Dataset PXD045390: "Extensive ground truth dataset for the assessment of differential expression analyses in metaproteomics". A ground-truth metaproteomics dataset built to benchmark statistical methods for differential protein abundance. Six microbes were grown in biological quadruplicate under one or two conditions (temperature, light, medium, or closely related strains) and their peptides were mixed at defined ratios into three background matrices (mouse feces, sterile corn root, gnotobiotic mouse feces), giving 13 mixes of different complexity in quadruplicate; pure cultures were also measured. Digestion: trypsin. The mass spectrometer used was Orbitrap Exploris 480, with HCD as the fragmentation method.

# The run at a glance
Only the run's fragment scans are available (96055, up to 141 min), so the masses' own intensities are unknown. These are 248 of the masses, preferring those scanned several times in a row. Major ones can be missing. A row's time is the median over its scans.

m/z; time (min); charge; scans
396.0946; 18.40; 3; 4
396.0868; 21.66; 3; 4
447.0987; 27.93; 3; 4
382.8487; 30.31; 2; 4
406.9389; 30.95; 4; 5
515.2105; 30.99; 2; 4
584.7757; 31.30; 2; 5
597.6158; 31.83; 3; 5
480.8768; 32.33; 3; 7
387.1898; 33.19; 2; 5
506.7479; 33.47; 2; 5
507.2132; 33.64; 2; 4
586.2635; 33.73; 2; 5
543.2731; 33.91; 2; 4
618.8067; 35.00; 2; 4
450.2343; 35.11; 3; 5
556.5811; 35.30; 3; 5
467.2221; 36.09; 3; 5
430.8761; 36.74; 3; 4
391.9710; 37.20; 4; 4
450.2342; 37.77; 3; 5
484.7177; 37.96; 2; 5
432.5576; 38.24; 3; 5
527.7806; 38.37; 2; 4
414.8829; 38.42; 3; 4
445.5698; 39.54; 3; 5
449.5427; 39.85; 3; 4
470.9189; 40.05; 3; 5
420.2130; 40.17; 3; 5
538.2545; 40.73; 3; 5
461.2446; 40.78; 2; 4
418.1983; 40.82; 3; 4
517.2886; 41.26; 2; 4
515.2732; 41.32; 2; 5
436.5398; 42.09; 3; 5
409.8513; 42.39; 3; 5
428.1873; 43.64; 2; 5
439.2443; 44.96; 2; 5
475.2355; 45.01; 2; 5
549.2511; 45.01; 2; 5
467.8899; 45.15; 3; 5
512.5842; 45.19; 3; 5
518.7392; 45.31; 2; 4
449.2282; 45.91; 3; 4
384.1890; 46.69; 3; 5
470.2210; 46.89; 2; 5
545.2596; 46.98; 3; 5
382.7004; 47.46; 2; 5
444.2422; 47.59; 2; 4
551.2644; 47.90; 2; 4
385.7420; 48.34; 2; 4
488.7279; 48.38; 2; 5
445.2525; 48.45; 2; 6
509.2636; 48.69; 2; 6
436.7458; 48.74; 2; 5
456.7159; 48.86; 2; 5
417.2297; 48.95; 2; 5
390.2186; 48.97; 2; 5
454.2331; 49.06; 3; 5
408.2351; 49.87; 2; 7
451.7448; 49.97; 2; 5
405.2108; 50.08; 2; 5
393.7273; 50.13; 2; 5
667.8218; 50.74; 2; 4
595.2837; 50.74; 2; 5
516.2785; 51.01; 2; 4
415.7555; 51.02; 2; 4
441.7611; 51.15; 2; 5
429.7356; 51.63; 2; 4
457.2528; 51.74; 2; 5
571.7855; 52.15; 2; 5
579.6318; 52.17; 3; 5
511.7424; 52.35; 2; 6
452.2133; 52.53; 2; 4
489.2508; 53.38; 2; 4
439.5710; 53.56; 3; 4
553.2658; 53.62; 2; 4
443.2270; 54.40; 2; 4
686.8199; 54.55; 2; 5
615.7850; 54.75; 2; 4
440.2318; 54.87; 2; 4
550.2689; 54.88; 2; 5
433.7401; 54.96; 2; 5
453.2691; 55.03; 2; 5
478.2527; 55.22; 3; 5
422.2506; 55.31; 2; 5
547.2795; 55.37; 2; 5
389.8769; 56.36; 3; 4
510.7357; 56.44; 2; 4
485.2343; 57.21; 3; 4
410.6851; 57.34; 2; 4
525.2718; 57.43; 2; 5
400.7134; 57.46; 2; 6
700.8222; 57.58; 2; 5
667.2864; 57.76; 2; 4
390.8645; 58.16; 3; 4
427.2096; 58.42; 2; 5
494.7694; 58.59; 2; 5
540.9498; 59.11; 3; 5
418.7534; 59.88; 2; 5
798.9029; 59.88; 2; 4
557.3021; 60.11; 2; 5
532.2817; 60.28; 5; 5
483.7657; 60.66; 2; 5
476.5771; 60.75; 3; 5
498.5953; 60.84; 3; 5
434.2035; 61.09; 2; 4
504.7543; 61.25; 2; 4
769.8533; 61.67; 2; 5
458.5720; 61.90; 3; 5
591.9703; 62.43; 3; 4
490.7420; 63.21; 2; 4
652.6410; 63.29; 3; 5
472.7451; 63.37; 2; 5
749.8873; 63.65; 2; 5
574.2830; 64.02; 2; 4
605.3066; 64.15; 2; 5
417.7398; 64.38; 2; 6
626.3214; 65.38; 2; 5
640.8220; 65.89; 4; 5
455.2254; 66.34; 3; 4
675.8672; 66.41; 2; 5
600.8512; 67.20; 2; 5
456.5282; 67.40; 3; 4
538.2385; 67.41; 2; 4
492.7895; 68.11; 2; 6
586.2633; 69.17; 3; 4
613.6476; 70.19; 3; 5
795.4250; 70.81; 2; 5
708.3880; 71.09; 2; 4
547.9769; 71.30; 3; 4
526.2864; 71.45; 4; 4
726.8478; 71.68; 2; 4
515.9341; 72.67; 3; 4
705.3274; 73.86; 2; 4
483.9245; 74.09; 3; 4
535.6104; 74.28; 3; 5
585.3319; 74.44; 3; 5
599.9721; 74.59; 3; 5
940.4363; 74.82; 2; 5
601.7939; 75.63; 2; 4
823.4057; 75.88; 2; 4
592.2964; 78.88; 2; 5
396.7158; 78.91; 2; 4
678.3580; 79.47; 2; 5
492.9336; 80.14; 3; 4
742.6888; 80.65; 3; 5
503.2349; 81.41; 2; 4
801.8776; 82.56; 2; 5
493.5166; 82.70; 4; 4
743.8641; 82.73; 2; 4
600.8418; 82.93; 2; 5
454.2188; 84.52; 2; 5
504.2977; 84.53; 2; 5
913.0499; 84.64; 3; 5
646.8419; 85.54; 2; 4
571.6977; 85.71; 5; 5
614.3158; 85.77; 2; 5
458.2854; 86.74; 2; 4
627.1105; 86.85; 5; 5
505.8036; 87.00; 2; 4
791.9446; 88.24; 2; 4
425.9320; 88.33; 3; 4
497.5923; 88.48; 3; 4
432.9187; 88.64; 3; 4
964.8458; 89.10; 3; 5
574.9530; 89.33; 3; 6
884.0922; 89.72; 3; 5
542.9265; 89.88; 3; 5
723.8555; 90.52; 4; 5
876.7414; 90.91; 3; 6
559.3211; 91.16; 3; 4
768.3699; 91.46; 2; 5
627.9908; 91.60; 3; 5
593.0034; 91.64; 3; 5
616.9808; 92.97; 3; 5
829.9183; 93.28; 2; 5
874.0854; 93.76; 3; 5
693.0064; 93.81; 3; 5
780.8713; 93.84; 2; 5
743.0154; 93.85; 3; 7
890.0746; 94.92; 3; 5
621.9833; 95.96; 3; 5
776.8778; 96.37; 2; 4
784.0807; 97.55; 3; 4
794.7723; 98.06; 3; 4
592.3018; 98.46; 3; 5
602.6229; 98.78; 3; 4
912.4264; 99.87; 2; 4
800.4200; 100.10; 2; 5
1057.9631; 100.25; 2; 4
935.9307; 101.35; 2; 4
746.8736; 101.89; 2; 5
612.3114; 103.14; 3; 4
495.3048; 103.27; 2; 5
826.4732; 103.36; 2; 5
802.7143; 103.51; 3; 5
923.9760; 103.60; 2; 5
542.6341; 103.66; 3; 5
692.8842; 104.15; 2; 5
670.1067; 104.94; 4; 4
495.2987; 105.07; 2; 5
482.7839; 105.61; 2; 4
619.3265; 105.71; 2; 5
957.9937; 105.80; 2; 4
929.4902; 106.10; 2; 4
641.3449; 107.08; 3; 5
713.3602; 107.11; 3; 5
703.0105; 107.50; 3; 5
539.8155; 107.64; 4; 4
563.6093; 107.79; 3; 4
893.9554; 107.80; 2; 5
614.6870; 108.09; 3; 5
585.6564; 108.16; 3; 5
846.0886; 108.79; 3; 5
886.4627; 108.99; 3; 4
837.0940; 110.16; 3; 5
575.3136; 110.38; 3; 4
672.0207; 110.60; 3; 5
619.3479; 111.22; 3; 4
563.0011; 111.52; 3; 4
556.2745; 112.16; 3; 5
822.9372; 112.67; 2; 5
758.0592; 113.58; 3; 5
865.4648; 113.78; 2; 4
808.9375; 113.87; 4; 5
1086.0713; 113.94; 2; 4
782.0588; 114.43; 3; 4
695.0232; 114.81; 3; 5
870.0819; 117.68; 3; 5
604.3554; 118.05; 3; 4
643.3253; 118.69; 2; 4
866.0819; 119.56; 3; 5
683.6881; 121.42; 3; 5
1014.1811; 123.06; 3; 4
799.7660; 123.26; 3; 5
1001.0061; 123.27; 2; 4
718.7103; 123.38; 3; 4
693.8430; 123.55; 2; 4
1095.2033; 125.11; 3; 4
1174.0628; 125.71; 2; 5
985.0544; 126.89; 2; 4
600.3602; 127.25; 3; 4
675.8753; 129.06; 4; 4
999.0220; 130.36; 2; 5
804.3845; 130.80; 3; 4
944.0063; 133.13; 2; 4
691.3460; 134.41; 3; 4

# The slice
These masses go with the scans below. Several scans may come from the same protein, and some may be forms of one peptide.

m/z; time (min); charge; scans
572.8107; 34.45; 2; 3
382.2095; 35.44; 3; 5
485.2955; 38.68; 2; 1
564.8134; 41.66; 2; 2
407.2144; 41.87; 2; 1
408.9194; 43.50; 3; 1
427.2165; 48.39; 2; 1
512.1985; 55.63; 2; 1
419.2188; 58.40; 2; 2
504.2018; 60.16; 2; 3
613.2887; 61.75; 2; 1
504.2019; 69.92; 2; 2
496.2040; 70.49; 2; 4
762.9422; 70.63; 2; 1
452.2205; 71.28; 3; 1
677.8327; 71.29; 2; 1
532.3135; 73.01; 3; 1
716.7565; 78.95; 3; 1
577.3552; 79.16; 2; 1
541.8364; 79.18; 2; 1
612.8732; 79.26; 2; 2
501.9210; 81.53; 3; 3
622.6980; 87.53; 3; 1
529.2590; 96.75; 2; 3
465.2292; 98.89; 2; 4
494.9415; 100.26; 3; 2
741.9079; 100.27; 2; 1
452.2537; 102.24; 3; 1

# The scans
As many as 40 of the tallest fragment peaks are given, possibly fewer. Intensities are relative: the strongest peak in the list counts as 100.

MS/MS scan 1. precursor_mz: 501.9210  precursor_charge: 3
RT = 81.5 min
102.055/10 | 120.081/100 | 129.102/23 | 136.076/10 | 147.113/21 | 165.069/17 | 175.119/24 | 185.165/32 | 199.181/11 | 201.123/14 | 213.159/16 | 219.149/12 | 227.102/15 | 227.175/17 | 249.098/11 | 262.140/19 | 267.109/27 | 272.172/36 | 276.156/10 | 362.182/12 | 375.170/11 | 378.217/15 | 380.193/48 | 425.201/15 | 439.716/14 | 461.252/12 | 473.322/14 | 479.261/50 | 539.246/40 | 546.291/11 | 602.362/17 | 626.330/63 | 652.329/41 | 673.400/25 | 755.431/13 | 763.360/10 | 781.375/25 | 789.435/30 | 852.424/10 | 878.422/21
Peaks accounted for:
  102.06 a1
  120.08 imm(F)
  129.10 y1-H2O
  136.08 imm(Y)
  147.11 y1
  185.17 internal-IV-CO
  213.16 internal-IV
  227.10 internal-PE
  249.10 b2-H2O
  262.14 y2
  267.11 b2
  362.18 b3-H2O
  380.19 b3
  425.20 y3
  439.72 y7++
  461.25 b4-H2O
  479.26 b4
  539.25 y4
  626.33 b5
  652.33 y5
  763.36 y6-H2O
  781.38 y6
  852.42 b7
  878.42 y7
Peptide call: EHIVFPEINYDK, 99%
Looks chimeric with: M(ox)QVIETLAEGLKR, 3+, precursor 501.94. Ions: y1 175.12, b3 375.17, y4 473.32, y5 602.36, y6 673.40

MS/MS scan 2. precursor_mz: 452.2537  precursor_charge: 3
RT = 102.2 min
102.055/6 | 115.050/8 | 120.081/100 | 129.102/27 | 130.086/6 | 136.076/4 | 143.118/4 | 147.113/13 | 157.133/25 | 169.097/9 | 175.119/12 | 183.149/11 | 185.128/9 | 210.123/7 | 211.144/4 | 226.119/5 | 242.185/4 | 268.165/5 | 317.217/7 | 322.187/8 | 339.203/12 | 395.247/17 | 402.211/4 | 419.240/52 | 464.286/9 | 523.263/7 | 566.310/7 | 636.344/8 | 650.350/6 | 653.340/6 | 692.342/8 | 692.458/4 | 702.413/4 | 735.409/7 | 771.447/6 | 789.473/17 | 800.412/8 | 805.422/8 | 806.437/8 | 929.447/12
Peaks accounted for:
  102.06 imm(E)
  120.08 imm(F)
  157.13 a2
  175.12 y1
  185.13 b2
  210.12 y3++
  242.19 internal-LK
  322.19 y2
  402.21 y3-NH3
  419.24 y3
  566.31 y4
  653.34 y5
  702.41 b6
  771.45 b7-H2O
  800.41 y6
  929.45 y7
Peptide call: ALLKEFSFPFR, 99%

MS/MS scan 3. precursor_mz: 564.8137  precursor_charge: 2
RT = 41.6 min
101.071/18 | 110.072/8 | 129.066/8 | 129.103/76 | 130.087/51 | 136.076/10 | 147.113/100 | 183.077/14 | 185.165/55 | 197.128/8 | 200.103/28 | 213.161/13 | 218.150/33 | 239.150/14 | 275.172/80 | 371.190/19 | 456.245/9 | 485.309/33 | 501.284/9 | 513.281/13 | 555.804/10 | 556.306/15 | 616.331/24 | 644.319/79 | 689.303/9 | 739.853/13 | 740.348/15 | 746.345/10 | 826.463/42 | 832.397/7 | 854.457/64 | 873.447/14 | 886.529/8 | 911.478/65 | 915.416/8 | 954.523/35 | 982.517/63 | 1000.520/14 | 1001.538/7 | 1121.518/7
Peaks accounted for:
  101.07 imm(Q)
  129.07 internal-GA
  129.10 y1-H2O
  130.09 y1-NH3
  147.11 y1
  218.15 y2
  239.15 b2-NH3
  275.17 y3
  371.19 b6++
  456.25 b8++
  485.31 y5
  513.28 b4
  555.80 p-H2O++
  556.31 p-NH3++
  644.32 b5
  826.46 a7
  854.46 b7
  873.45 y8
  911.48 b8
  954.52 a9
  982.52 b9
Peptide call: VREQMPIGAK, 99%

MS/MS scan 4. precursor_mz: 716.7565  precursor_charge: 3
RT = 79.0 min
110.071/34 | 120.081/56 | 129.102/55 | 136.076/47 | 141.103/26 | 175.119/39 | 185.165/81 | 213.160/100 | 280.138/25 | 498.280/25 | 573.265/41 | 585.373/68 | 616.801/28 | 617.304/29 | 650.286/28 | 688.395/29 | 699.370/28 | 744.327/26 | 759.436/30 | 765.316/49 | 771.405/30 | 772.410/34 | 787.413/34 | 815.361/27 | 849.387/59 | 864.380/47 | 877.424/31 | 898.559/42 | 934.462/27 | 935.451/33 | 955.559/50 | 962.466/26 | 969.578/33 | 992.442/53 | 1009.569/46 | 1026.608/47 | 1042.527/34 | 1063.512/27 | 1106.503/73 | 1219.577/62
Peaks accounted for:
  175.12 y1
  585.37 y5
  1009.57 b11
  1026.61 y9
Peptide call: KPTVAAADLAAIAGQK(cam)PVITR, 35%

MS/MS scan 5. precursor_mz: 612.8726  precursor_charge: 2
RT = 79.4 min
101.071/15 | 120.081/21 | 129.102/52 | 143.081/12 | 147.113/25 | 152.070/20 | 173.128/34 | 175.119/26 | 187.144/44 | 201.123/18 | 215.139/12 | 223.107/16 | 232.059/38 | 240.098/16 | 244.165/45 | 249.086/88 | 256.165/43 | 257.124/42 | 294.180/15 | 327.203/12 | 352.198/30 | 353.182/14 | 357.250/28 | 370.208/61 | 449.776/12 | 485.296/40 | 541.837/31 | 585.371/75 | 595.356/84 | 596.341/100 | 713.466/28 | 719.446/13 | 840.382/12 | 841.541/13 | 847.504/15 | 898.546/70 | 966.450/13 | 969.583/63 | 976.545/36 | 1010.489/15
Peaks accounted for:
  101.07 imm(Q)
  143.08 b2
  175.12 y1
  256.17 b3
  257.12 internal-AGQ
  327.20 b4
  370.21 internal-IAGQ
  449.78 y8++
  485.30 y9++
  541.84 y10++
  585.37 y5
  713.47 y6
  898.55 y8
  969.58 y9
Peptide call: AAIAGQKPVITR, 99%

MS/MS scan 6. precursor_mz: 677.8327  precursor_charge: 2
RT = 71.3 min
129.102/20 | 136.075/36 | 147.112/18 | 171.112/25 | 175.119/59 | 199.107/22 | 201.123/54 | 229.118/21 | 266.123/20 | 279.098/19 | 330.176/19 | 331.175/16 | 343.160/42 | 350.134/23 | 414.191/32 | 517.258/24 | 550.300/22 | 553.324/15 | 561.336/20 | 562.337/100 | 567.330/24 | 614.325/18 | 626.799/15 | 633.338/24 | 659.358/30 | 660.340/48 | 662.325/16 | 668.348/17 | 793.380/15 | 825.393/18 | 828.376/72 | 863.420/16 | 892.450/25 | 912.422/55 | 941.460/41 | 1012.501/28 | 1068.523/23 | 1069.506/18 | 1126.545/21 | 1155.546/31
Peaks accounted for:
  175.12 y1
  201.12 a2
  229.12 b2
  266.12 internal-GHA
  343.16 b3
  553.32 y5
  668.35 y6
  828.38 y7
  941.46 y8
  1012.50 y9
  1126.55 y10
Peptide call: DINALC(cam)DLGHAR, 99%
Looks chimeric with: TPSGVSYMLENR, 2+, precursor 677.33. Ions: b2 199.11, y5 662.33, y6 825.39, y7 912.42, y10 1155.55

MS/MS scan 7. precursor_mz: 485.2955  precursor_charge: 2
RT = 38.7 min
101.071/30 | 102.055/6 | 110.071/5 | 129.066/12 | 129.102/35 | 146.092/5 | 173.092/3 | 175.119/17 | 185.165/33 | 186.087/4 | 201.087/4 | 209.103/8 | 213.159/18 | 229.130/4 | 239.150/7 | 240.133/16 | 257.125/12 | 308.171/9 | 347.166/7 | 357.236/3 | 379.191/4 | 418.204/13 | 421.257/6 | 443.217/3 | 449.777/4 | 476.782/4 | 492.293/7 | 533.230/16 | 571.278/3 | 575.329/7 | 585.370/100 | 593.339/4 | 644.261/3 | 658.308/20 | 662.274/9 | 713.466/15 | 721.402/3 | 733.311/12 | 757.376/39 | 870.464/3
Compared with scan 5, this peptide measures about 255.15 Da lighter. Recurring here: scan 5's y1, y5, y6 and y8++.
Peaks accounted for:
  101.07 a2
  129.07 b2
  175.12 y1
  229.13 a3
  257.13 b3
  357.24 y6++
  449.78 y8++
  476.78 p-NH3++
  585.37 y5
  713.47 y6
Peptide call: AGQKPVITR, 98%

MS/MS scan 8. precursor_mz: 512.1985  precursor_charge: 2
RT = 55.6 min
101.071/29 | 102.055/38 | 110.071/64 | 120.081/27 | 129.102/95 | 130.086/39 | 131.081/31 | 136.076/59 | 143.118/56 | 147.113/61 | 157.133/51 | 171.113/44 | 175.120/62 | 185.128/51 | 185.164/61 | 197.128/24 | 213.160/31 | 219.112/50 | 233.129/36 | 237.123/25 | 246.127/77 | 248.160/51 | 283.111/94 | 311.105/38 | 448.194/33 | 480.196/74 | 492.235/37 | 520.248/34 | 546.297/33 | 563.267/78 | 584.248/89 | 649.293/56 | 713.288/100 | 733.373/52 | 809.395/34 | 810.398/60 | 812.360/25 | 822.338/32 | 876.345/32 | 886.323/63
Peaks accounted for:
  102.06 imm(E)
  120.08 imm(F)
  136.08 imm(Y)
  175.12 y1
  283.11 a2
  311.11 b2
  480.20 p-CH4SO++
  520.25 y4-CH4SO
  584.25 y4
  649.29 y5-CH4SO
  713.29 y5
  812.36 y6-CH4SO
  876.35 y6
Peptide call: M(ox)YEFM(ox)DR, 99%

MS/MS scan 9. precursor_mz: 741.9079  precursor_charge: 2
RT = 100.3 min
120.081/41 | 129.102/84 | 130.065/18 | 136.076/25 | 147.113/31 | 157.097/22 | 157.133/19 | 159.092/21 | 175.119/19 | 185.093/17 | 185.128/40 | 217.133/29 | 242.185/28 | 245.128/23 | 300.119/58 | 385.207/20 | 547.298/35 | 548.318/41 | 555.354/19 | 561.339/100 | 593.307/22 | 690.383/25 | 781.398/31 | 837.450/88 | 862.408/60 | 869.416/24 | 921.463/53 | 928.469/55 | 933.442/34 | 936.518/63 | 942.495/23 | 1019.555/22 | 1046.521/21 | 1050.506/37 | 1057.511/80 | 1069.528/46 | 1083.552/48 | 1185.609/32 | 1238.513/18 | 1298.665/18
Compared with scan 2, this peptide measures about 128.06 Da heavier. Shared peaks include that scan's b2. Moved by the same mass: scan 2's y3 to 547.30 (y4 here), y5 to 781.40 (y6 here), y6 to 928.47 (y7 here), y7 to 1057.51 (y8 here).
Peaks accounted for:
  120.08 imm(F)
  157.13 a2
  185.13 b2
  547.30 y4
  555.35 b5
  593.31 y9++
  781.40 y6
  928.47 y7
  936.52 b8
  1057.51 y8
  1185.61 y9
Peptide call: ALLKEFSFPFRQ, 99%
Looks chimeric with: GTDGAM(ox)VFEPGFLK, 2+, precursor 742.86. Ions: y1 147.11, y5 561.34, y6 690.38, y7 837.45, y9 1083.55

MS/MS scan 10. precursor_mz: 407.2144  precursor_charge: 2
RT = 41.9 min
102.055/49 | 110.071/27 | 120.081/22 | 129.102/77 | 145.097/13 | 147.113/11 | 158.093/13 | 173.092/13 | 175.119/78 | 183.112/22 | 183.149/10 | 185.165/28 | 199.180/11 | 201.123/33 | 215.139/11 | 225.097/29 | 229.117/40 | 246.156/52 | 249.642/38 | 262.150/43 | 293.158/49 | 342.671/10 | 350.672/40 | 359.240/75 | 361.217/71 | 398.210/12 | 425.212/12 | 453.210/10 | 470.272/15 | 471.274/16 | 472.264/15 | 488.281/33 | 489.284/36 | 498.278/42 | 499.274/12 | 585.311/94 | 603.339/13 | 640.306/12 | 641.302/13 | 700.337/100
Peaks accounted for:
  110.07 imm(H)
  158.09 y1-NH3
  175.12 y1
  225.10 b2
  262.15 y2
  361.22 y3
  398.21 p-H2O++
  425.21 a4
  453.21 b4
Peptide call: HSIDVSR, 15%; or HSLDVSR, 15%

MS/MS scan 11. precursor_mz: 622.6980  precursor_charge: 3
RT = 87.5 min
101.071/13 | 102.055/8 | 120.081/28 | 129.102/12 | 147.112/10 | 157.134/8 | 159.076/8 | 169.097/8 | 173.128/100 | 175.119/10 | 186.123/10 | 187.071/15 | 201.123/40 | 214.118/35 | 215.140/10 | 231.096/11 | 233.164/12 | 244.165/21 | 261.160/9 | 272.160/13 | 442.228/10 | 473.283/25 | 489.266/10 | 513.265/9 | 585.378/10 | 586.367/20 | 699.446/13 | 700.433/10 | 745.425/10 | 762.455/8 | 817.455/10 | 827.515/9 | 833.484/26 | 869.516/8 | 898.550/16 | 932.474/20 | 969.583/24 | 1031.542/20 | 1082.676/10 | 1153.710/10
Relative to scan 5, the neutral mass is about 641.34 Da heavier. Shared peaks include scan 5's y1, y5, y8 and y9.
Peaks accounted for:
  101.07 imm(Q)
  159.08 internal-AD-CO
  173.13 a2
  175.12 y1
  186.12 y3-H2O++
  187.07 internal-AD
  201.12 b2
  214.12 internal-AAA
  215.14 internal-IT
  244.17 a3
  272.16 b3
  585.38 y5
  762.46 y15++
  833.48 y17++
  898.55 y8
  969.58 y9
  1082.68 y10
  1153.71 y11
Peptide call: TVAAADLAAIAGQKPVITR, 99%

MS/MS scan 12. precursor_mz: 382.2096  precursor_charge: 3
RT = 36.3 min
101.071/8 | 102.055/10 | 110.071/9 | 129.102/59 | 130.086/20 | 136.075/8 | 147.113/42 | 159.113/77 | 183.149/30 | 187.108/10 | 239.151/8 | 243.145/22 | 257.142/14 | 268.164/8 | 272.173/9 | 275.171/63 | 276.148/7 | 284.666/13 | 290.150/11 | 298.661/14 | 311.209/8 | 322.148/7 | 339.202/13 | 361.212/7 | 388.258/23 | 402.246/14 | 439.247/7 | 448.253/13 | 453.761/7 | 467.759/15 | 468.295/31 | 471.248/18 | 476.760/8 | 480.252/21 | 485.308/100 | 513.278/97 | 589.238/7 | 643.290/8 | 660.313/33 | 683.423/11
Relative to scan 3, the neutral mass is about 15.99 Da heavier. Shared peaks include scan 3's b4, y1, y3 and y5. Shifted by that mass: that scan's b5 to 660.31.
Peaks accounted for:
  101.07 imm(Q)
  102.06 imm(E)
  129.10 y1-H2O
  130.09 y1-NH3
  147.11 y1
  239.15 b2-NH3
  257.14 b4++
  268.16 internal-PIG
  275.17 y3
  322.15 b5-NH3++
  339.20 internal-PIGA
  388.26 y4
  485.31 y5
  513.28 b4
  643.29 b5-NH3
  660.31 b5
Peptide call: VREQM(ox)PIGAK, 99%

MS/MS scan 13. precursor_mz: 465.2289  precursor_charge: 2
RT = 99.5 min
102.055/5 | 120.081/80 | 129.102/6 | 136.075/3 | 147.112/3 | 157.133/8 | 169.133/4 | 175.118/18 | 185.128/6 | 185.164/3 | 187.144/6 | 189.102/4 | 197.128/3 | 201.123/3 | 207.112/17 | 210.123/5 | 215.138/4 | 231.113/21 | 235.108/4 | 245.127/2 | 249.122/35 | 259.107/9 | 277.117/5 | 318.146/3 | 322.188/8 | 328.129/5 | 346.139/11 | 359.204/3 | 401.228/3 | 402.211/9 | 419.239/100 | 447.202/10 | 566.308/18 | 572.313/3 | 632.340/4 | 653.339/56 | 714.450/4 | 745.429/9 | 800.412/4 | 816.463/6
Compared with scan 2, this peptide measures about 425.30 Da lighter. The peaks in common include scan 2's y1, y2, y3, y4, y5 and y6. Shifted by that mass: scan 2's b6 to 277.12 (b2 here).
Peaks accounted for:
  102.06 a1
  120.08 imm(F)
  175.12 y1
  207.11 internal-FS-CO
  235.11 internal-FS
  245.13 internal-FP
  249.12 a2
  259.11 b2-H2O
  277.12 b2
  322.19 y2
  346.14 b3-H2O
  401.23 y3-H2O
  402.21 y3-NH3
  419.24 y3
  566.31 y4
  653.34 y5
  800.41 y6
Peptide call: EFSFPFR, 99%

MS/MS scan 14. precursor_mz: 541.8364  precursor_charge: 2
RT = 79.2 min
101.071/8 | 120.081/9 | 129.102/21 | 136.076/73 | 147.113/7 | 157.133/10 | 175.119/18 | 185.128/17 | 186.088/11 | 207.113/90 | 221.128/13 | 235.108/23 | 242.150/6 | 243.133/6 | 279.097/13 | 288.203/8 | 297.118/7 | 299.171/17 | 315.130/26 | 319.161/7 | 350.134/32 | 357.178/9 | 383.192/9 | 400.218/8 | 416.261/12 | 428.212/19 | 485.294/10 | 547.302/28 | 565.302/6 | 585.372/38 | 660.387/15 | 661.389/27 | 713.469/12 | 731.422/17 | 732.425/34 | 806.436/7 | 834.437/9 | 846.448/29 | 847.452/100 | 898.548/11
Compared with scan 7, the neutral mass is about 113.08 Da heavier. The peaks in common include scan 7's y1, y5 and y6. Shifted by that mass: that scan's b2 to 242.15 (b3 here).
Peaks accounted for:
  101.07 imm(Q)
  157.13 a2
  175.12 y1
  185.13 b2
  242.15 b3
  485.29 y9++
  585.37 y5
  713.47 y6
  898.55 y8
Peptide call: IAGQKPVITR, 90%

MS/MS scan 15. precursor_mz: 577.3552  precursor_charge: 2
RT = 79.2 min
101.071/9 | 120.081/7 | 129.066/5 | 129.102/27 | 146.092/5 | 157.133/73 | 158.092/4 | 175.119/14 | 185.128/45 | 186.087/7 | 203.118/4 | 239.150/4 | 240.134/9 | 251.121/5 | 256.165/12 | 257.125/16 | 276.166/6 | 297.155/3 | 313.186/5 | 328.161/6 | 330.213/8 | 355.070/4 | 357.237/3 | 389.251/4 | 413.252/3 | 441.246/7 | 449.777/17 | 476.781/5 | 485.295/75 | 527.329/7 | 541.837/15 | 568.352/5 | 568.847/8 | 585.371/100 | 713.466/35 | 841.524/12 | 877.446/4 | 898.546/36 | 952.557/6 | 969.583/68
Against scan 5, this peptide measures about 71.03 Da lighter. The peaks in common include that scan's y1, y5, y6, y8, y8++, y9, y9++ and y10++. Shifted by that mass: scan 5's b3 to 185.13 (b2 here), b4 to 256.17 (b3 here).
Peaks accounted for:
  101.07 imm(Q)
  129.07 internal-AG
  157.13 a2
  158.09 y1-NH3
  175.12 y1
  185.13 b2
  186.09 internal-GQ
  256.17 b3
  257.13 internal-AGQ
  276.17 y2
  313.19 b4
  357.24 y6++
  389.25 y3
  413.25 a5
  441.25 b5
  449.78 y8++
  476.78 y9-NH3++
  485.30 y9++
  541.84 y10++
  568.35 p-H2O++
  568.85 p-NH3++
  585.37 y5
  713.47 y6
  841.52 y7
  898.55 y8
  952.56 y9-NH3
  969.58 y9
Peptide call: AIAGQKPVITR, 99%

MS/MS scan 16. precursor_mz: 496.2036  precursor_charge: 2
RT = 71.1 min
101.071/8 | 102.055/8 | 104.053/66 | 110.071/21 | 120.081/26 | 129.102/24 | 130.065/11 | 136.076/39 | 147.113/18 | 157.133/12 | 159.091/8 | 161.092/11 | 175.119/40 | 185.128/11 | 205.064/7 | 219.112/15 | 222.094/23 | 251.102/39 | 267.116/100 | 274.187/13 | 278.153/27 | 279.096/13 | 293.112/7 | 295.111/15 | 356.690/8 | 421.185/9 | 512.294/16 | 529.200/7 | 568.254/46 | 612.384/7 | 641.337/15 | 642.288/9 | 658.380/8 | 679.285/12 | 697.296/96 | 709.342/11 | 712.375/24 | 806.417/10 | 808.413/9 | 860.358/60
Peaks accounted for:
  102.06 imm(E)
  104.05 imm(M)
  120.08 imm(F)
  136.08 imm(Y)
  175.12 y1
  267.12 a2
  293.11 internal-YE
  295.11 b2
  421.19 y3
  568.25 y4
  679.29 y5-H2O
  697.30 y5
  860.36 y6
Peptide call: MYEFMDR, 99%

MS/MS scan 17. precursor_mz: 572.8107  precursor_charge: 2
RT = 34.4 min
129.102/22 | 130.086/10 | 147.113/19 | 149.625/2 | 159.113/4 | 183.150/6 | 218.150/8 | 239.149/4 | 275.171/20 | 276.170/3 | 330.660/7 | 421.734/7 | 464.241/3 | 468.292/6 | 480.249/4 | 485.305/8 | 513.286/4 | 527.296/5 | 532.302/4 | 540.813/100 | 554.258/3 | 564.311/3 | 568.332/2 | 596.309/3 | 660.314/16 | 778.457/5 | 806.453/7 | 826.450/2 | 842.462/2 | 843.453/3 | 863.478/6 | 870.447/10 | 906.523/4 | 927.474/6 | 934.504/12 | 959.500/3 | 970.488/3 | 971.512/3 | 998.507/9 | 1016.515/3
Same neutral mass as scan 12, at another charge, but 2 min earlier. The peaks in common include that scan's b4, b5, y1, y3 and y5.
Peaks accounted for:
  129.10 y1-H2O
  130.09 y1-NH3
  147.11 y1
  218.15 y2
  239.15 b2-NH3
  275.17 y3
  330.66 b5++
  464.24 b8++
  485.31 y5
  513.29 b4
  540.81 p-CH4SO++
  660.31 b5
  806.45 b7-CH4SO
  863.48 b8-CH4SO
  870.45 b7
  927.47 b8
  934.50 b9-CH4SO
  998.51 b9
Peptide call: VREQM(ox)PIGAK, 99%

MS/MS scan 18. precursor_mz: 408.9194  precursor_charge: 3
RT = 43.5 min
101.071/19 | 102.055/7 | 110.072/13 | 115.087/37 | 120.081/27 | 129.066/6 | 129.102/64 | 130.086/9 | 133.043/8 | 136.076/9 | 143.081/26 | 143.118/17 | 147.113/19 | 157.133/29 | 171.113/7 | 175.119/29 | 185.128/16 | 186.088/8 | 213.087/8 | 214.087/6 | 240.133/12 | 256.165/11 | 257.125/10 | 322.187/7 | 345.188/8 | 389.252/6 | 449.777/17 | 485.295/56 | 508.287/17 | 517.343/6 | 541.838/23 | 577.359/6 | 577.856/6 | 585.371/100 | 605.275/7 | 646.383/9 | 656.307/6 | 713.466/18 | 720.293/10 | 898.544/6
The same neutral mass as scan 5, at another charge, but 36 min earlier. The peaks in common include that scan's b3, y1, y5, y6, y8, y8++, y9++ and y10++.
Peaks accounted for:
  101.07 imm(Q)
  115.09 a2
  129.07 internal-AG
  143.08 b2
  157.13 internal-AI-CO
  175.12 y1
  185.13 internal-AI
  186.09 internal-GQ
  256.17 b3
  257.13 internal-AGQ
  389.25 y3
  449.78 y8++
  485.30 y9++
  541.84 y10++
  577.36 y11++
  577.86 y11++ isotope
  585.37 y5
  713.47 y6
  898.54 y8
Peptide call: AAIAGQKPVITR, 99%

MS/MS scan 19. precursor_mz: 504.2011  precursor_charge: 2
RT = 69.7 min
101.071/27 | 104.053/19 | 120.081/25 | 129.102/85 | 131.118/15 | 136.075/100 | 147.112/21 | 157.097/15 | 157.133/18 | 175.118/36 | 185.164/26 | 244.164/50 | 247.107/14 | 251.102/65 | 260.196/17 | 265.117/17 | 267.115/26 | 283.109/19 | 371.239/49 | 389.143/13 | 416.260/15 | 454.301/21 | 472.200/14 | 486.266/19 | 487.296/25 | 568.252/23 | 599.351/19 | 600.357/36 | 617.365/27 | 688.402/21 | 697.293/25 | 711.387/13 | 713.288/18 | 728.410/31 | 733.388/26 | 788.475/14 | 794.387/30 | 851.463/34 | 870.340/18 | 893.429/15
Compared with scan 8, this peptide measures about 15.99 Da lighter. Recurring here: scan 8's y1. Shifted by that mass: scan 8's y4 to 568.25, y5 to 697.29.
Peaks accounted for:
  104.05 imm(M)
  120.08 imm(F)
  136.08 imm(Y)
  175.12 y1
  247.11 b2-CH4SO
  283.11 a2
  472.20 p-CH4SO++
  568.25 y4
  697.29 y5
Peptide call: M(ox)YEFMDR, 98%
Looks chimeric with: GVYAYPIPK, 2+, precursor 504.28. Ions: y1 147.11, b2 157.10, y2 244.16, y4 454.30, y5 617.37, y6 688.40, y7 851.46

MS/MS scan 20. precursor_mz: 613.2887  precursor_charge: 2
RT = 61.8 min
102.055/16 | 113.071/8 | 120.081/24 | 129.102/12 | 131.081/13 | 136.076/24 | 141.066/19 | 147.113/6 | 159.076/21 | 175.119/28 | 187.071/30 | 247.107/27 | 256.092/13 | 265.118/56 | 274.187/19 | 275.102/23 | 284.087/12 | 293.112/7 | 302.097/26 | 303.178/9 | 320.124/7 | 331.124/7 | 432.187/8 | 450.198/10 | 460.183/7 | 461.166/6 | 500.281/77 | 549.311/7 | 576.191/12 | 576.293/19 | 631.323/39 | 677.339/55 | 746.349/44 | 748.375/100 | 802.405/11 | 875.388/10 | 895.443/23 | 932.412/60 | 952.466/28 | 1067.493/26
Peaks accounted for:
  120.08 imm(F)
  131.08 a2
  141.07 b2-H2O
  159.08 b2
  175.12 y1
  256.09 b3-H2O
  303.18 y2
  320.12 internal-DGF
  331.12 b4
  460.18 b5-H2O
  576.29 y4
  677.34 y5
  748.38 y6
  895.44 y7
  952.47 y8
  1067.49 y9
Peptide call: GTDGFATC(cam)LQR, 99%
Looks chimeric with: EYGEDMPEVR, 2+, precursor 612.76. Ions: y2 274.19, b2 293.11, y4 500.28, y5 631.32, y6 746.35, y7 875.39, y8 932.41

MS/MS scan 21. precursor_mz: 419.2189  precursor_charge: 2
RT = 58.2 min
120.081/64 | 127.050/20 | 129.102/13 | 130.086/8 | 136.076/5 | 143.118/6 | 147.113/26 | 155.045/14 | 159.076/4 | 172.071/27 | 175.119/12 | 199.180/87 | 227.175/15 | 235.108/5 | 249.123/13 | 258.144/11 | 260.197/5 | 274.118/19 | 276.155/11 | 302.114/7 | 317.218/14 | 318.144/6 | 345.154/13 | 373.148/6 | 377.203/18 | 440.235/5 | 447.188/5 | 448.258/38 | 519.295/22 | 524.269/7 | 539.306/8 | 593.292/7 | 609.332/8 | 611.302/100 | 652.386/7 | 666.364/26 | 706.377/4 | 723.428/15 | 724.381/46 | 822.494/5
Peaks accounted for:
  120.08 imm(F)
  129.10 y1-H2O
  130.09 y1-NH3
  147.11 y1
  155.05 b2-NH3
  172.07 b2
  260.20 y2
  302.11 b3-NH3
  317.22 y3
  373.15 b4-NH3
  448.26 y4
  519.30 y5
  666.36 y6
Peptide call: GNFAMGIK, 99%
Looks chimeric with: IISFTEK, 2+, precursor 419.24. Ions: b2 227.18, y2 276.16, y3 377.20, y4 524.27, y5 611.30, y6 724.38

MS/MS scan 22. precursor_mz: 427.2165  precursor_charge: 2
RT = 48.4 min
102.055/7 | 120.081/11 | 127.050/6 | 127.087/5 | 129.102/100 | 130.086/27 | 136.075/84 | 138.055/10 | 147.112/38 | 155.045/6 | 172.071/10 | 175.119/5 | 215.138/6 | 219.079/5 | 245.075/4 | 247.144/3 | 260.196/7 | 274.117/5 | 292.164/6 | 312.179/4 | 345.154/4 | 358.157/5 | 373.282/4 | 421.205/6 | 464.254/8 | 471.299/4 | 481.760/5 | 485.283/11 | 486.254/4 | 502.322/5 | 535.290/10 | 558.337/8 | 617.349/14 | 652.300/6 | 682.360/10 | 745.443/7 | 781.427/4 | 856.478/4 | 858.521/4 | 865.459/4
Relative to scan 21, the neutral mass is about 16.00 Da heavier. The peaks in common include scan 21's b2, y1 and y2. Shifted by that mass: that scan's y4 to 464.25, y5 to 535.29, y6 to 682.36.
Peaks accounted for:
  120.08 imm(F)
  129.10 y1-H2O
  130.09 y1-NH3
  147.11 y1
  155.05 b2-NH3
  172.07 b2
  260.20 y2
  464.25 y4
  535.29 y5
  682.36 y6
Peptide call: GNFAM(ox)GIK, 99%

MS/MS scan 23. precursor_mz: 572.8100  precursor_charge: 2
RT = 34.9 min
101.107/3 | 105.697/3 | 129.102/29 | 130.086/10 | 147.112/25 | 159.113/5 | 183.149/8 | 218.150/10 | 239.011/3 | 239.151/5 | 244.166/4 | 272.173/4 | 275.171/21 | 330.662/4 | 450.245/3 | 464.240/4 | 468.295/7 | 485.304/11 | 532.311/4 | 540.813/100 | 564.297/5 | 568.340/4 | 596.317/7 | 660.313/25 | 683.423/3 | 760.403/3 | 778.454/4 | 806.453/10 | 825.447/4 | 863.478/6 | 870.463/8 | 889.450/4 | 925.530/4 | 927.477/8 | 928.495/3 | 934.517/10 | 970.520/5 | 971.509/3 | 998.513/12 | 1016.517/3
The same precursor as scan 17 and at about the same time. Shared peaks include that scan's b7, b8, b8++, b9, y1, y2, y3 and y5.
Peaks accounted for:
  101.11 imm(K)
  129.10 y1-H2O
  130.09 y1-NH3
  147.11 y1
  218.15 y2
  239.15 b2-NH3
  275.17 y3
  330.66 b5++
  464.24 b8++
  485.30 y5
  540.81 p-CH4SO++
  564.30 p-NH3++
  596.32 b5-CH4SO
  660.31 b5
  760.40 y7
  806.45 b7-CH4SO
  825.45 y8-CH4SO
  863.48 b8-CH4SO
  870.46 b7
  889.45 y8
  927.48 b8
  934.52 b9-CH4SO
  970.52 a9
  998.51 b9
Peptide call: VREQM(ox)PIGAK, 99%

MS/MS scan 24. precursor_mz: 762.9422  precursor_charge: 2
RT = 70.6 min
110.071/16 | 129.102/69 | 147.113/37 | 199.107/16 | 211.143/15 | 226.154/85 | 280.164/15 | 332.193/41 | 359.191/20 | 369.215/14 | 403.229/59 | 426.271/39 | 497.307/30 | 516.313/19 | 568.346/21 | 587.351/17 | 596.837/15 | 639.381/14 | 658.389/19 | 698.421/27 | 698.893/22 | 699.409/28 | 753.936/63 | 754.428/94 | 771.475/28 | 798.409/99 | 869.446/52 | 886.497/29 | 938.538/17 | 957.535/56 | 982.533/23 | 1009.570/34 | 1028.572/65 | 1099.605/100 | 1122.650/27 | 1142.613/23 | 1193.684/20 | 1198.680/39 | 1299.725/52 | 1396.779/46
Peaks accounted for:
  129.10 y1-H2O
  147.11 y1
  199.11 internal-PT
  226.15 b2
  332.19 y3
  369.22 internal-PTVA
  403.23 y4
  426.27 b4
  497.31 b5
  516.31 y5
  568.35 b6
  587.35 y6
  639.38 b7
  658.39 y7
  698.89 y15++
  753.94 p-H2O++
  754.43 p-NH3++
  771.48 y8
  886.50 y9
  938.54 b10
  957.54 y10
  1009.57 b11
  1028.57 y11
  1099.61 y12
  1122.65 b12
  1193.68 b13
  1198.68 y13
  1299.73 y14
  1396.78 y15
Peptide call: KPTVAAADLAAIAGQK, 99%

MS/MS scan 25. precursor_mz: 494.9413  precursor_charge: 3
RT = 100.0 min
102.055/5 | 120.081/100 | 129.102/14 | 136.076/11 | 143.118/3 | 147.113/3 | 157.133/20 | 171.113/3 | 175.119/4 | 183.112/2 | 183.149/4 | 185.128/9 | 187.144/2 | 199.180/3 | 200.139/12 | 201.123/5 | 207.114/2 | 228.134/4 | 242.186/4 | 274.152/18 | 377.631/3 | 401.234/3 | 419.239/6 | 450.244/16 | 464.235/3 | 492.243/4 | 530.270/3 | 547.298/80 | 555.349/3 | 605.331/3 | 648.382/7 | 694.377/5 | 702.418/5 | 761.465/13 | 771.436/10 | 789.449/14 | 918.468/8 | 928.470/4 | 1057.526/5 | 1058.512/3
Same neutral mass as scan 9, in a different charge state and at about the same time. Recurring here: scan 9's b2, b5, y4 and y7.
Peaks accounted for:
  102.06 imm(E)
  120.08 imm(F)
  157.13 a2
  185.13 b2
  242.19 internal-LK
  274.15 y4++
  450.24 y3
  492.24 internal-KEFS
  530.27 y4-NH3
  547.30 y4
  555.35 b5
  702.42 b6
  771.44 b7-H2O
  789.45 b7
  928.47 y7
Peptide call: ALLKEFSFPFRQ, 99%

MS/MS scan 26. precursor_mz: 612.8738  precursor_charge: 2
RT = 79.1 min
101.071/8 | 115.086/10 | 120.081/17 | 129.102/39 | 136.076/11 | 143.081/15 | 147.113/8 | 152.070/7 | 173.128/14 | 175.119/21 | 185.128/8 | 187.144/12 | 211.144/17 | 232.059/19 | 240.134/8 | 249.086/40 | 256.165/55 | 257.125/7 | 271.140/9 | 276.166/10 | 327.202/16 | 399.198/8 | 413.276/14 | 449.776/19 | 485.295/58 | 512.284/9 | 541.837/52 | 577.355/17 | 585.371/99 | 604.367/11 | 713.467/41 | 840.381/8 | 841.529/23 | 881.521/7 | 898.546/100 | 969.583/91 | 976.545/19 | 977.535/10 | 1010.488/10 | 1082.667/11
The same precursor as scan 5 and at about the same time. The peaks in common include scan 5's y1, y5, y6, y8, y8++, y9, y9++ and y10++.
Peaks accounted for:
  101.07 imm(Q)
  115.09 a2
  143.08 b2
  175.12 y1
  185.13 internal-AI
  256.17 b3
  257.13 internal-AGQ
  276.17 y2
  327.20 b4
  449.78 y8++
  485.30 y9++
  512.28 b6
  541.84 y10++
  577.36 y11++
  585.37 y5
  713.47 y6
  841.53 y7
  881.52 y8-NH3
  898.55 y8
  969.58 y9
  1082.67 y10
Peptide call: AAIAGQKPVITR, 99%

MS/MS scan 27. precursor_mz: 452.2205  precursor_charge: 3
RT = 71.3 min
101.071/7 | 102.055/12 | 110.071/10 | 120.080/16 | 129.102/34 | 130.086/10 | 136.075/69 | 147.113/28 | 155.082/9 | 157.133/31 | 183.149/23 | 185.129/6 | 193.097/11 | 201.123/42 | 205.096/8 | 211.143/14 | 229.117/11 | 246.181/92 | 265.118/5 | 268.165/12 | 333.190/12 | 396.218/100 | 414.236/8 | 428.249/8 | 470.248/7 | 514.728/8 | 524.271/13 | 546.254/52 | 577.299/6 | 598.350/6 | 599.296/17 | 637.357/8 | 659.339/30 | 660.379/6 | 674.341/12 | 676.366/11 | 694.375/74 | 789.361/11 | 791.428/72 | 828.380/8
Peaks accounted for:
  110.07 imm(H)
  201.12 a2
  229.12 b2
  546.25 b10-H2O++
  828.38 y7
Peptide call: DINALC(cam)DLGHAR, 55%
Looks chimeric with: LPGIYDVK, 2+, precursor 452.76. Ions: y1 147.11, b2 211.14, y2 246.18, b3 268.17, y4 524.27, y5 637.36, b6 659.34, y6 694.38, y7 791.43

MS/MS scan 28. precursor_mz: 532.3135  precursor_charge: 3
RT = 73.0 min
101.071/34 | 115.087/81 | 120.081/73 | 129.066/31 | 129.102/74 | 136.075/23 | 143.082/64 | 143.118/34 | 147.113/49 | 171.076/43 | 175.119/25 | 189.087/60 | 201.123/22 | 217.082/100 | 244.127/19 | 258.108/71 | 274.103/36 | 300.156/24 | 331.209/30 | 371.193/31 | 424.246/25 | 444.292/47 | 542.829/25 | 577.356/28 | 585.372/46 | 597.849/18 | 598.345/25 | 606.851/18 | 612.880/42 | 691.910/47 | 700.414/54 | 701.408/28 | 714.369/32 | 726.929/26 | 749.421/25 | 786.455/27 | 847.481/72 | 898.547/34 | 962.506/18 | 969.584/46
Compared with scan 11, this peptide measures about 271.15 Da lighter. Recurring here: scan 11's y1, y5, y8 and y9.
Peaks accounted for:
  101.07 imm(Q)
  115.09 a2
  143.08 b2
  175.12 y1
  258.11 b3
  300.16 internal-ADL
  371.19 b4
  577.36 y11++
  585.37 y5
  612.88 y12++
  726.93 y14++
  898.55 y8
  969.58 y9
Peptide call: AADLAAIAGQKPVITR, 99%

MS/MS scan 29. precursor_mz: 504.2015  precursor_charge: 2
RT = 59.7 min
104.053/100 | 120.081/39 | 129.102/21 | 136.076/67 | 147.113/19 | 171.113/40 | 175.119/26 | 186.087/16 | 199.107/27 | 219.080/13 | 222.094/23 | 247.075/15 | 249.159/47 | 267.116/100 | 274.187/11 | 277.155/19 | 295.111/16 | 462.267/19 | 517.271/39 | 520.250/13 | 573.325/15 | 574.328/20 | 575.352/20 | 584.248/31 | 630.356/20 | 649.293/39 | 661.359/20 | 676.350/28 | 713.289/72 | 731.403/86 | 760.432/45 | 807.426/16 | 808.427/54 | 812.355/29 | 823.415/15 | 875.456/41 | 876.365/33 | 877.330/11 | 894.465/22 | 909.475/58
Relative to scan 8, the neutral mass is about 15.99 Da lighter. The peaks in common include scan 8's y1, y4 and y5. Moved by the same mass: scan 8's b2 to 295.11.
Peaks accounted for:
  104.05 imm(M)
  120.08 imm(F)
  136.08 imm(Y)
  175.12 y1
  267.12 a2
  295.11 b2
  520.25 y4-CH4SO
  584.25 y4
  649.29 y5-CH4SO
  713.29 y5
  812.36 y6-CH4SO
  876.37 y6
Peptide call: MYEFM(ox)DR, 99%
Looks chimeric with: MDGGALSISR, 2+, precursor 503.75. Ions: b2 247.08, y4 462.27, y5 575.35, y8 760.43, y9 875.46

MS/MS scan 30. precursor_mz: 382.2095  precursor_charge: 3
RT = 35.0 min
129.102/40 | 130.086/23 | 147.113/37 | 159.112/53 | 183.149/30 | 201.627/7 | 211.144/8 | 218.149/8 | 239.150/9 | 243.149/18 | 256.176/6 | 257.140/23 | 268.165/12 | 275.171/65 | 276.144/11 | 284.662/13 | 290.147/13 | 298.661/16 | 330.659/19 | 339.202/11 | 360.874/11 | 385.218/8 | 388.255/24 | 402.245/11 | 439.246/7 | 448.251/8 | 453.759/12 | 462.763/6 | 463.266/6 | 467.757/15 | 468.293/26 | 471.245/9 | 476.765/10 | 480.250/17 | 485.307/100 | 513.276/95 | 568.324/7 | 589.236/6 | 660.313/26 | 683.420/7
The same neutral mass as scan 17, in a different charge state. Shared peaks include that scan's b4, b5, b5++, y1, y2, y3 and y5.
Peaks accounted for:
  129.10 y1-H2O
  130.09 y1-NH3
  147.11 y1
  183.15 internal-PI-CO
  211.14 internal-PI
  218.15 y2
  239.15 b2-NH3
  256.18 b2
  257.14 b4++
  268.17 internal-PIG
  275.17 y3
  330.66 b5++
  339.20 internal-PIGA
  360.87 p-CH4SO+++
  385.22 b3
  388.26 y4
  485.31 y5
  513.28 b4
  660.31 b5
Peptide call: VREQM(ox)PIGAK, 99%

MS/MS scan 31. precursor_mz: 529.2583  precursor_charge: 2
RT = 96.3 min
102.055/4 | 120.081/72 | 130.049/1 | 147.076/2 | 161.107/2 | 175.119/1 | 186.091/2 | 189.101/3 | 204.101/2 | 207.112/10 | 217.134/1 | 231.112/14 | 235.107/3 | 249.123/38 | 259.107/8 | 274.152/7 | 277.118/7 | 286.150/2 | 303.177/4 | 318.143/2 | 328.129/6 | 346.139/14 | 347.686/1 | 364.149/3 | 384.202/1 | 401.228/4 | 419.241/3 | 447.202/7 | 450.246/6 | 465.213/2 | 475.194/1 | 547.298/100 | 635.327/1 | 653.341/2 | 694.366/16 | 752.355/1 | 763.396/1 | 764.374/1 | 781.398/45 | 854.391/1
Compared with scan 13, the neutral mass is about 128.06 Da heavier. The peaks in common include scan 13's b2. Moved by the same mass: scan 13's y1 to 303.18 (y2 here), y2 to 450.25 (y3 here), y3 to 547.30 (y4 here), y4 to 694.37 (y5 here), y5 to 781.40 (y6 here).
Peaks accounted for:
  102.06 a1
  120.08 imm(F)
  130.05 y1-NH3
  147.08 y1
  207.11 internal-FS-CO
  235.11 internal-FS
  249.12 a2
  259.11 b2-H2O
  274.15 y4++
  277.12 b2
  286.15 y2-NH3
  303.18 y2
  346.14 b3-H2O
  347.69 y5++
  364.15 b3
  401.23 internal-PFR
  450.25 y3
  547.30 y4
  694.37 y5
  764.37 y6-NH3
  781.40 y6
Peptide call: EFSFPFRQ, 99%

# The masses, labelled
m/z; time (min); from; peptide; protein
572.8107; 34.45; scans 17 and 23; VREQM(ox)PIGAK; rplE
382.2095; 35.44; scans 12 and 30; VREQM(ox)PIGAK; rplE
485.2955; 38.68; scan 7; AGQKPVITR; rplE
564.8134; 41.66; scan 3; VREQMPIGAK; rplE
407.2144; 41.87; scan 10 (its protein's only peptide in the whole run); HSIDVSR (only a guess); Uncharacterized protein (A0A7W9ZYD0), if the peptide is right (rests on one peptide)
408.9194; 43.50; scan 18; AAIAGQKPVITR; rplE
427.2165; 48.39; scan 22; GNFAM(ox)GIK; rplE
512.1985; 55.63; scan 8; M(ox)YEFM(ox)DR; rplE
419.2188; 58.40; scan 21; GNFAMGIK; rplE
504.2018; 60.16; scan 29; MYEFM(ox)DR; rplE
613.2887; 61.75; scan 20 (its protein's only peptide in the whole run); GTDGFATC(cam)LQR; Lipoprotein (Q1MKC2) (rests on one peptide)
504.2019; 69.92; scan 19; M(ox)YEFMDR; rplE
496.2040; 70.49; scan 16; MYEFMDR; rplE
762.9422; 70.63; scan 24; KPTVAAADLAAIAGQK; rplE
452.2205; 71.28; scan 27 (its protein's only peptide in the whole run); DINALC(cam)DLGHAR (uncertain); DeoR family transcriptional regulator (Q1M587), if the peptide is right (rests on one peptide)
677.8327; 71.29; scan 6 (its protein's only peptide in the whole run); DINALC(cam)DLGHAR; DeoR family transcriptional regulator (Q1M587) (rests on one peptide)
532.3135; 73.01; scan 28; AADLAAIAGQKPVITR; rplE
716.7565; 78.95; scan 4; KPTVAAADLAAIAGQK(cam)PVITR (only a guess); rplE, if the peptide is right
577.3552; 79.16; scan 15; AIAGQKPVITR; rplE
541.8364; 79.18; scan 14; IAGQKPVITR; rplE
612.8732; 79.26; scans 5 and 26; AAIAGQKPVITR; rplE
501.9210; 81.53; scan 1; EHIVFPEINYDK; rplE
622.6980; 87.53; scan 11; TVAAADLAAIAGQKPVITR; rplE
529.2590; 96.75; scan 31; EFSFPFRQ; rplE
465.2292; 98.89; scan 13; EFSFPFR; rplE
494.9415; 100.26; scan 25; ALLKEFSFPFRQ; rplE
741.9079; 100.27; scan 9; ALLKEFSFPFRQ; rplE
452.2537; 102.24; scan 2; ALLKEFSFPFR; rplE

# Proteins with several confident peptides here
- Scans 1, 2, 3, 5, 7, 8, 9, 11, 12, 13, 14, 15, 16, 17, 18, 19, 21, 22, 23, 24, 25, 26, 28, 29, 30 and 31: 15 peptides of Large ribosomal subunit protein uL5 (rplE, Q1MIC9, Rhizobium johnstonii). These scans cover residues 55-75, 85-94, 102-108, 132-151 and 174-185 of its 185 residues. Scan 4 may belong here too.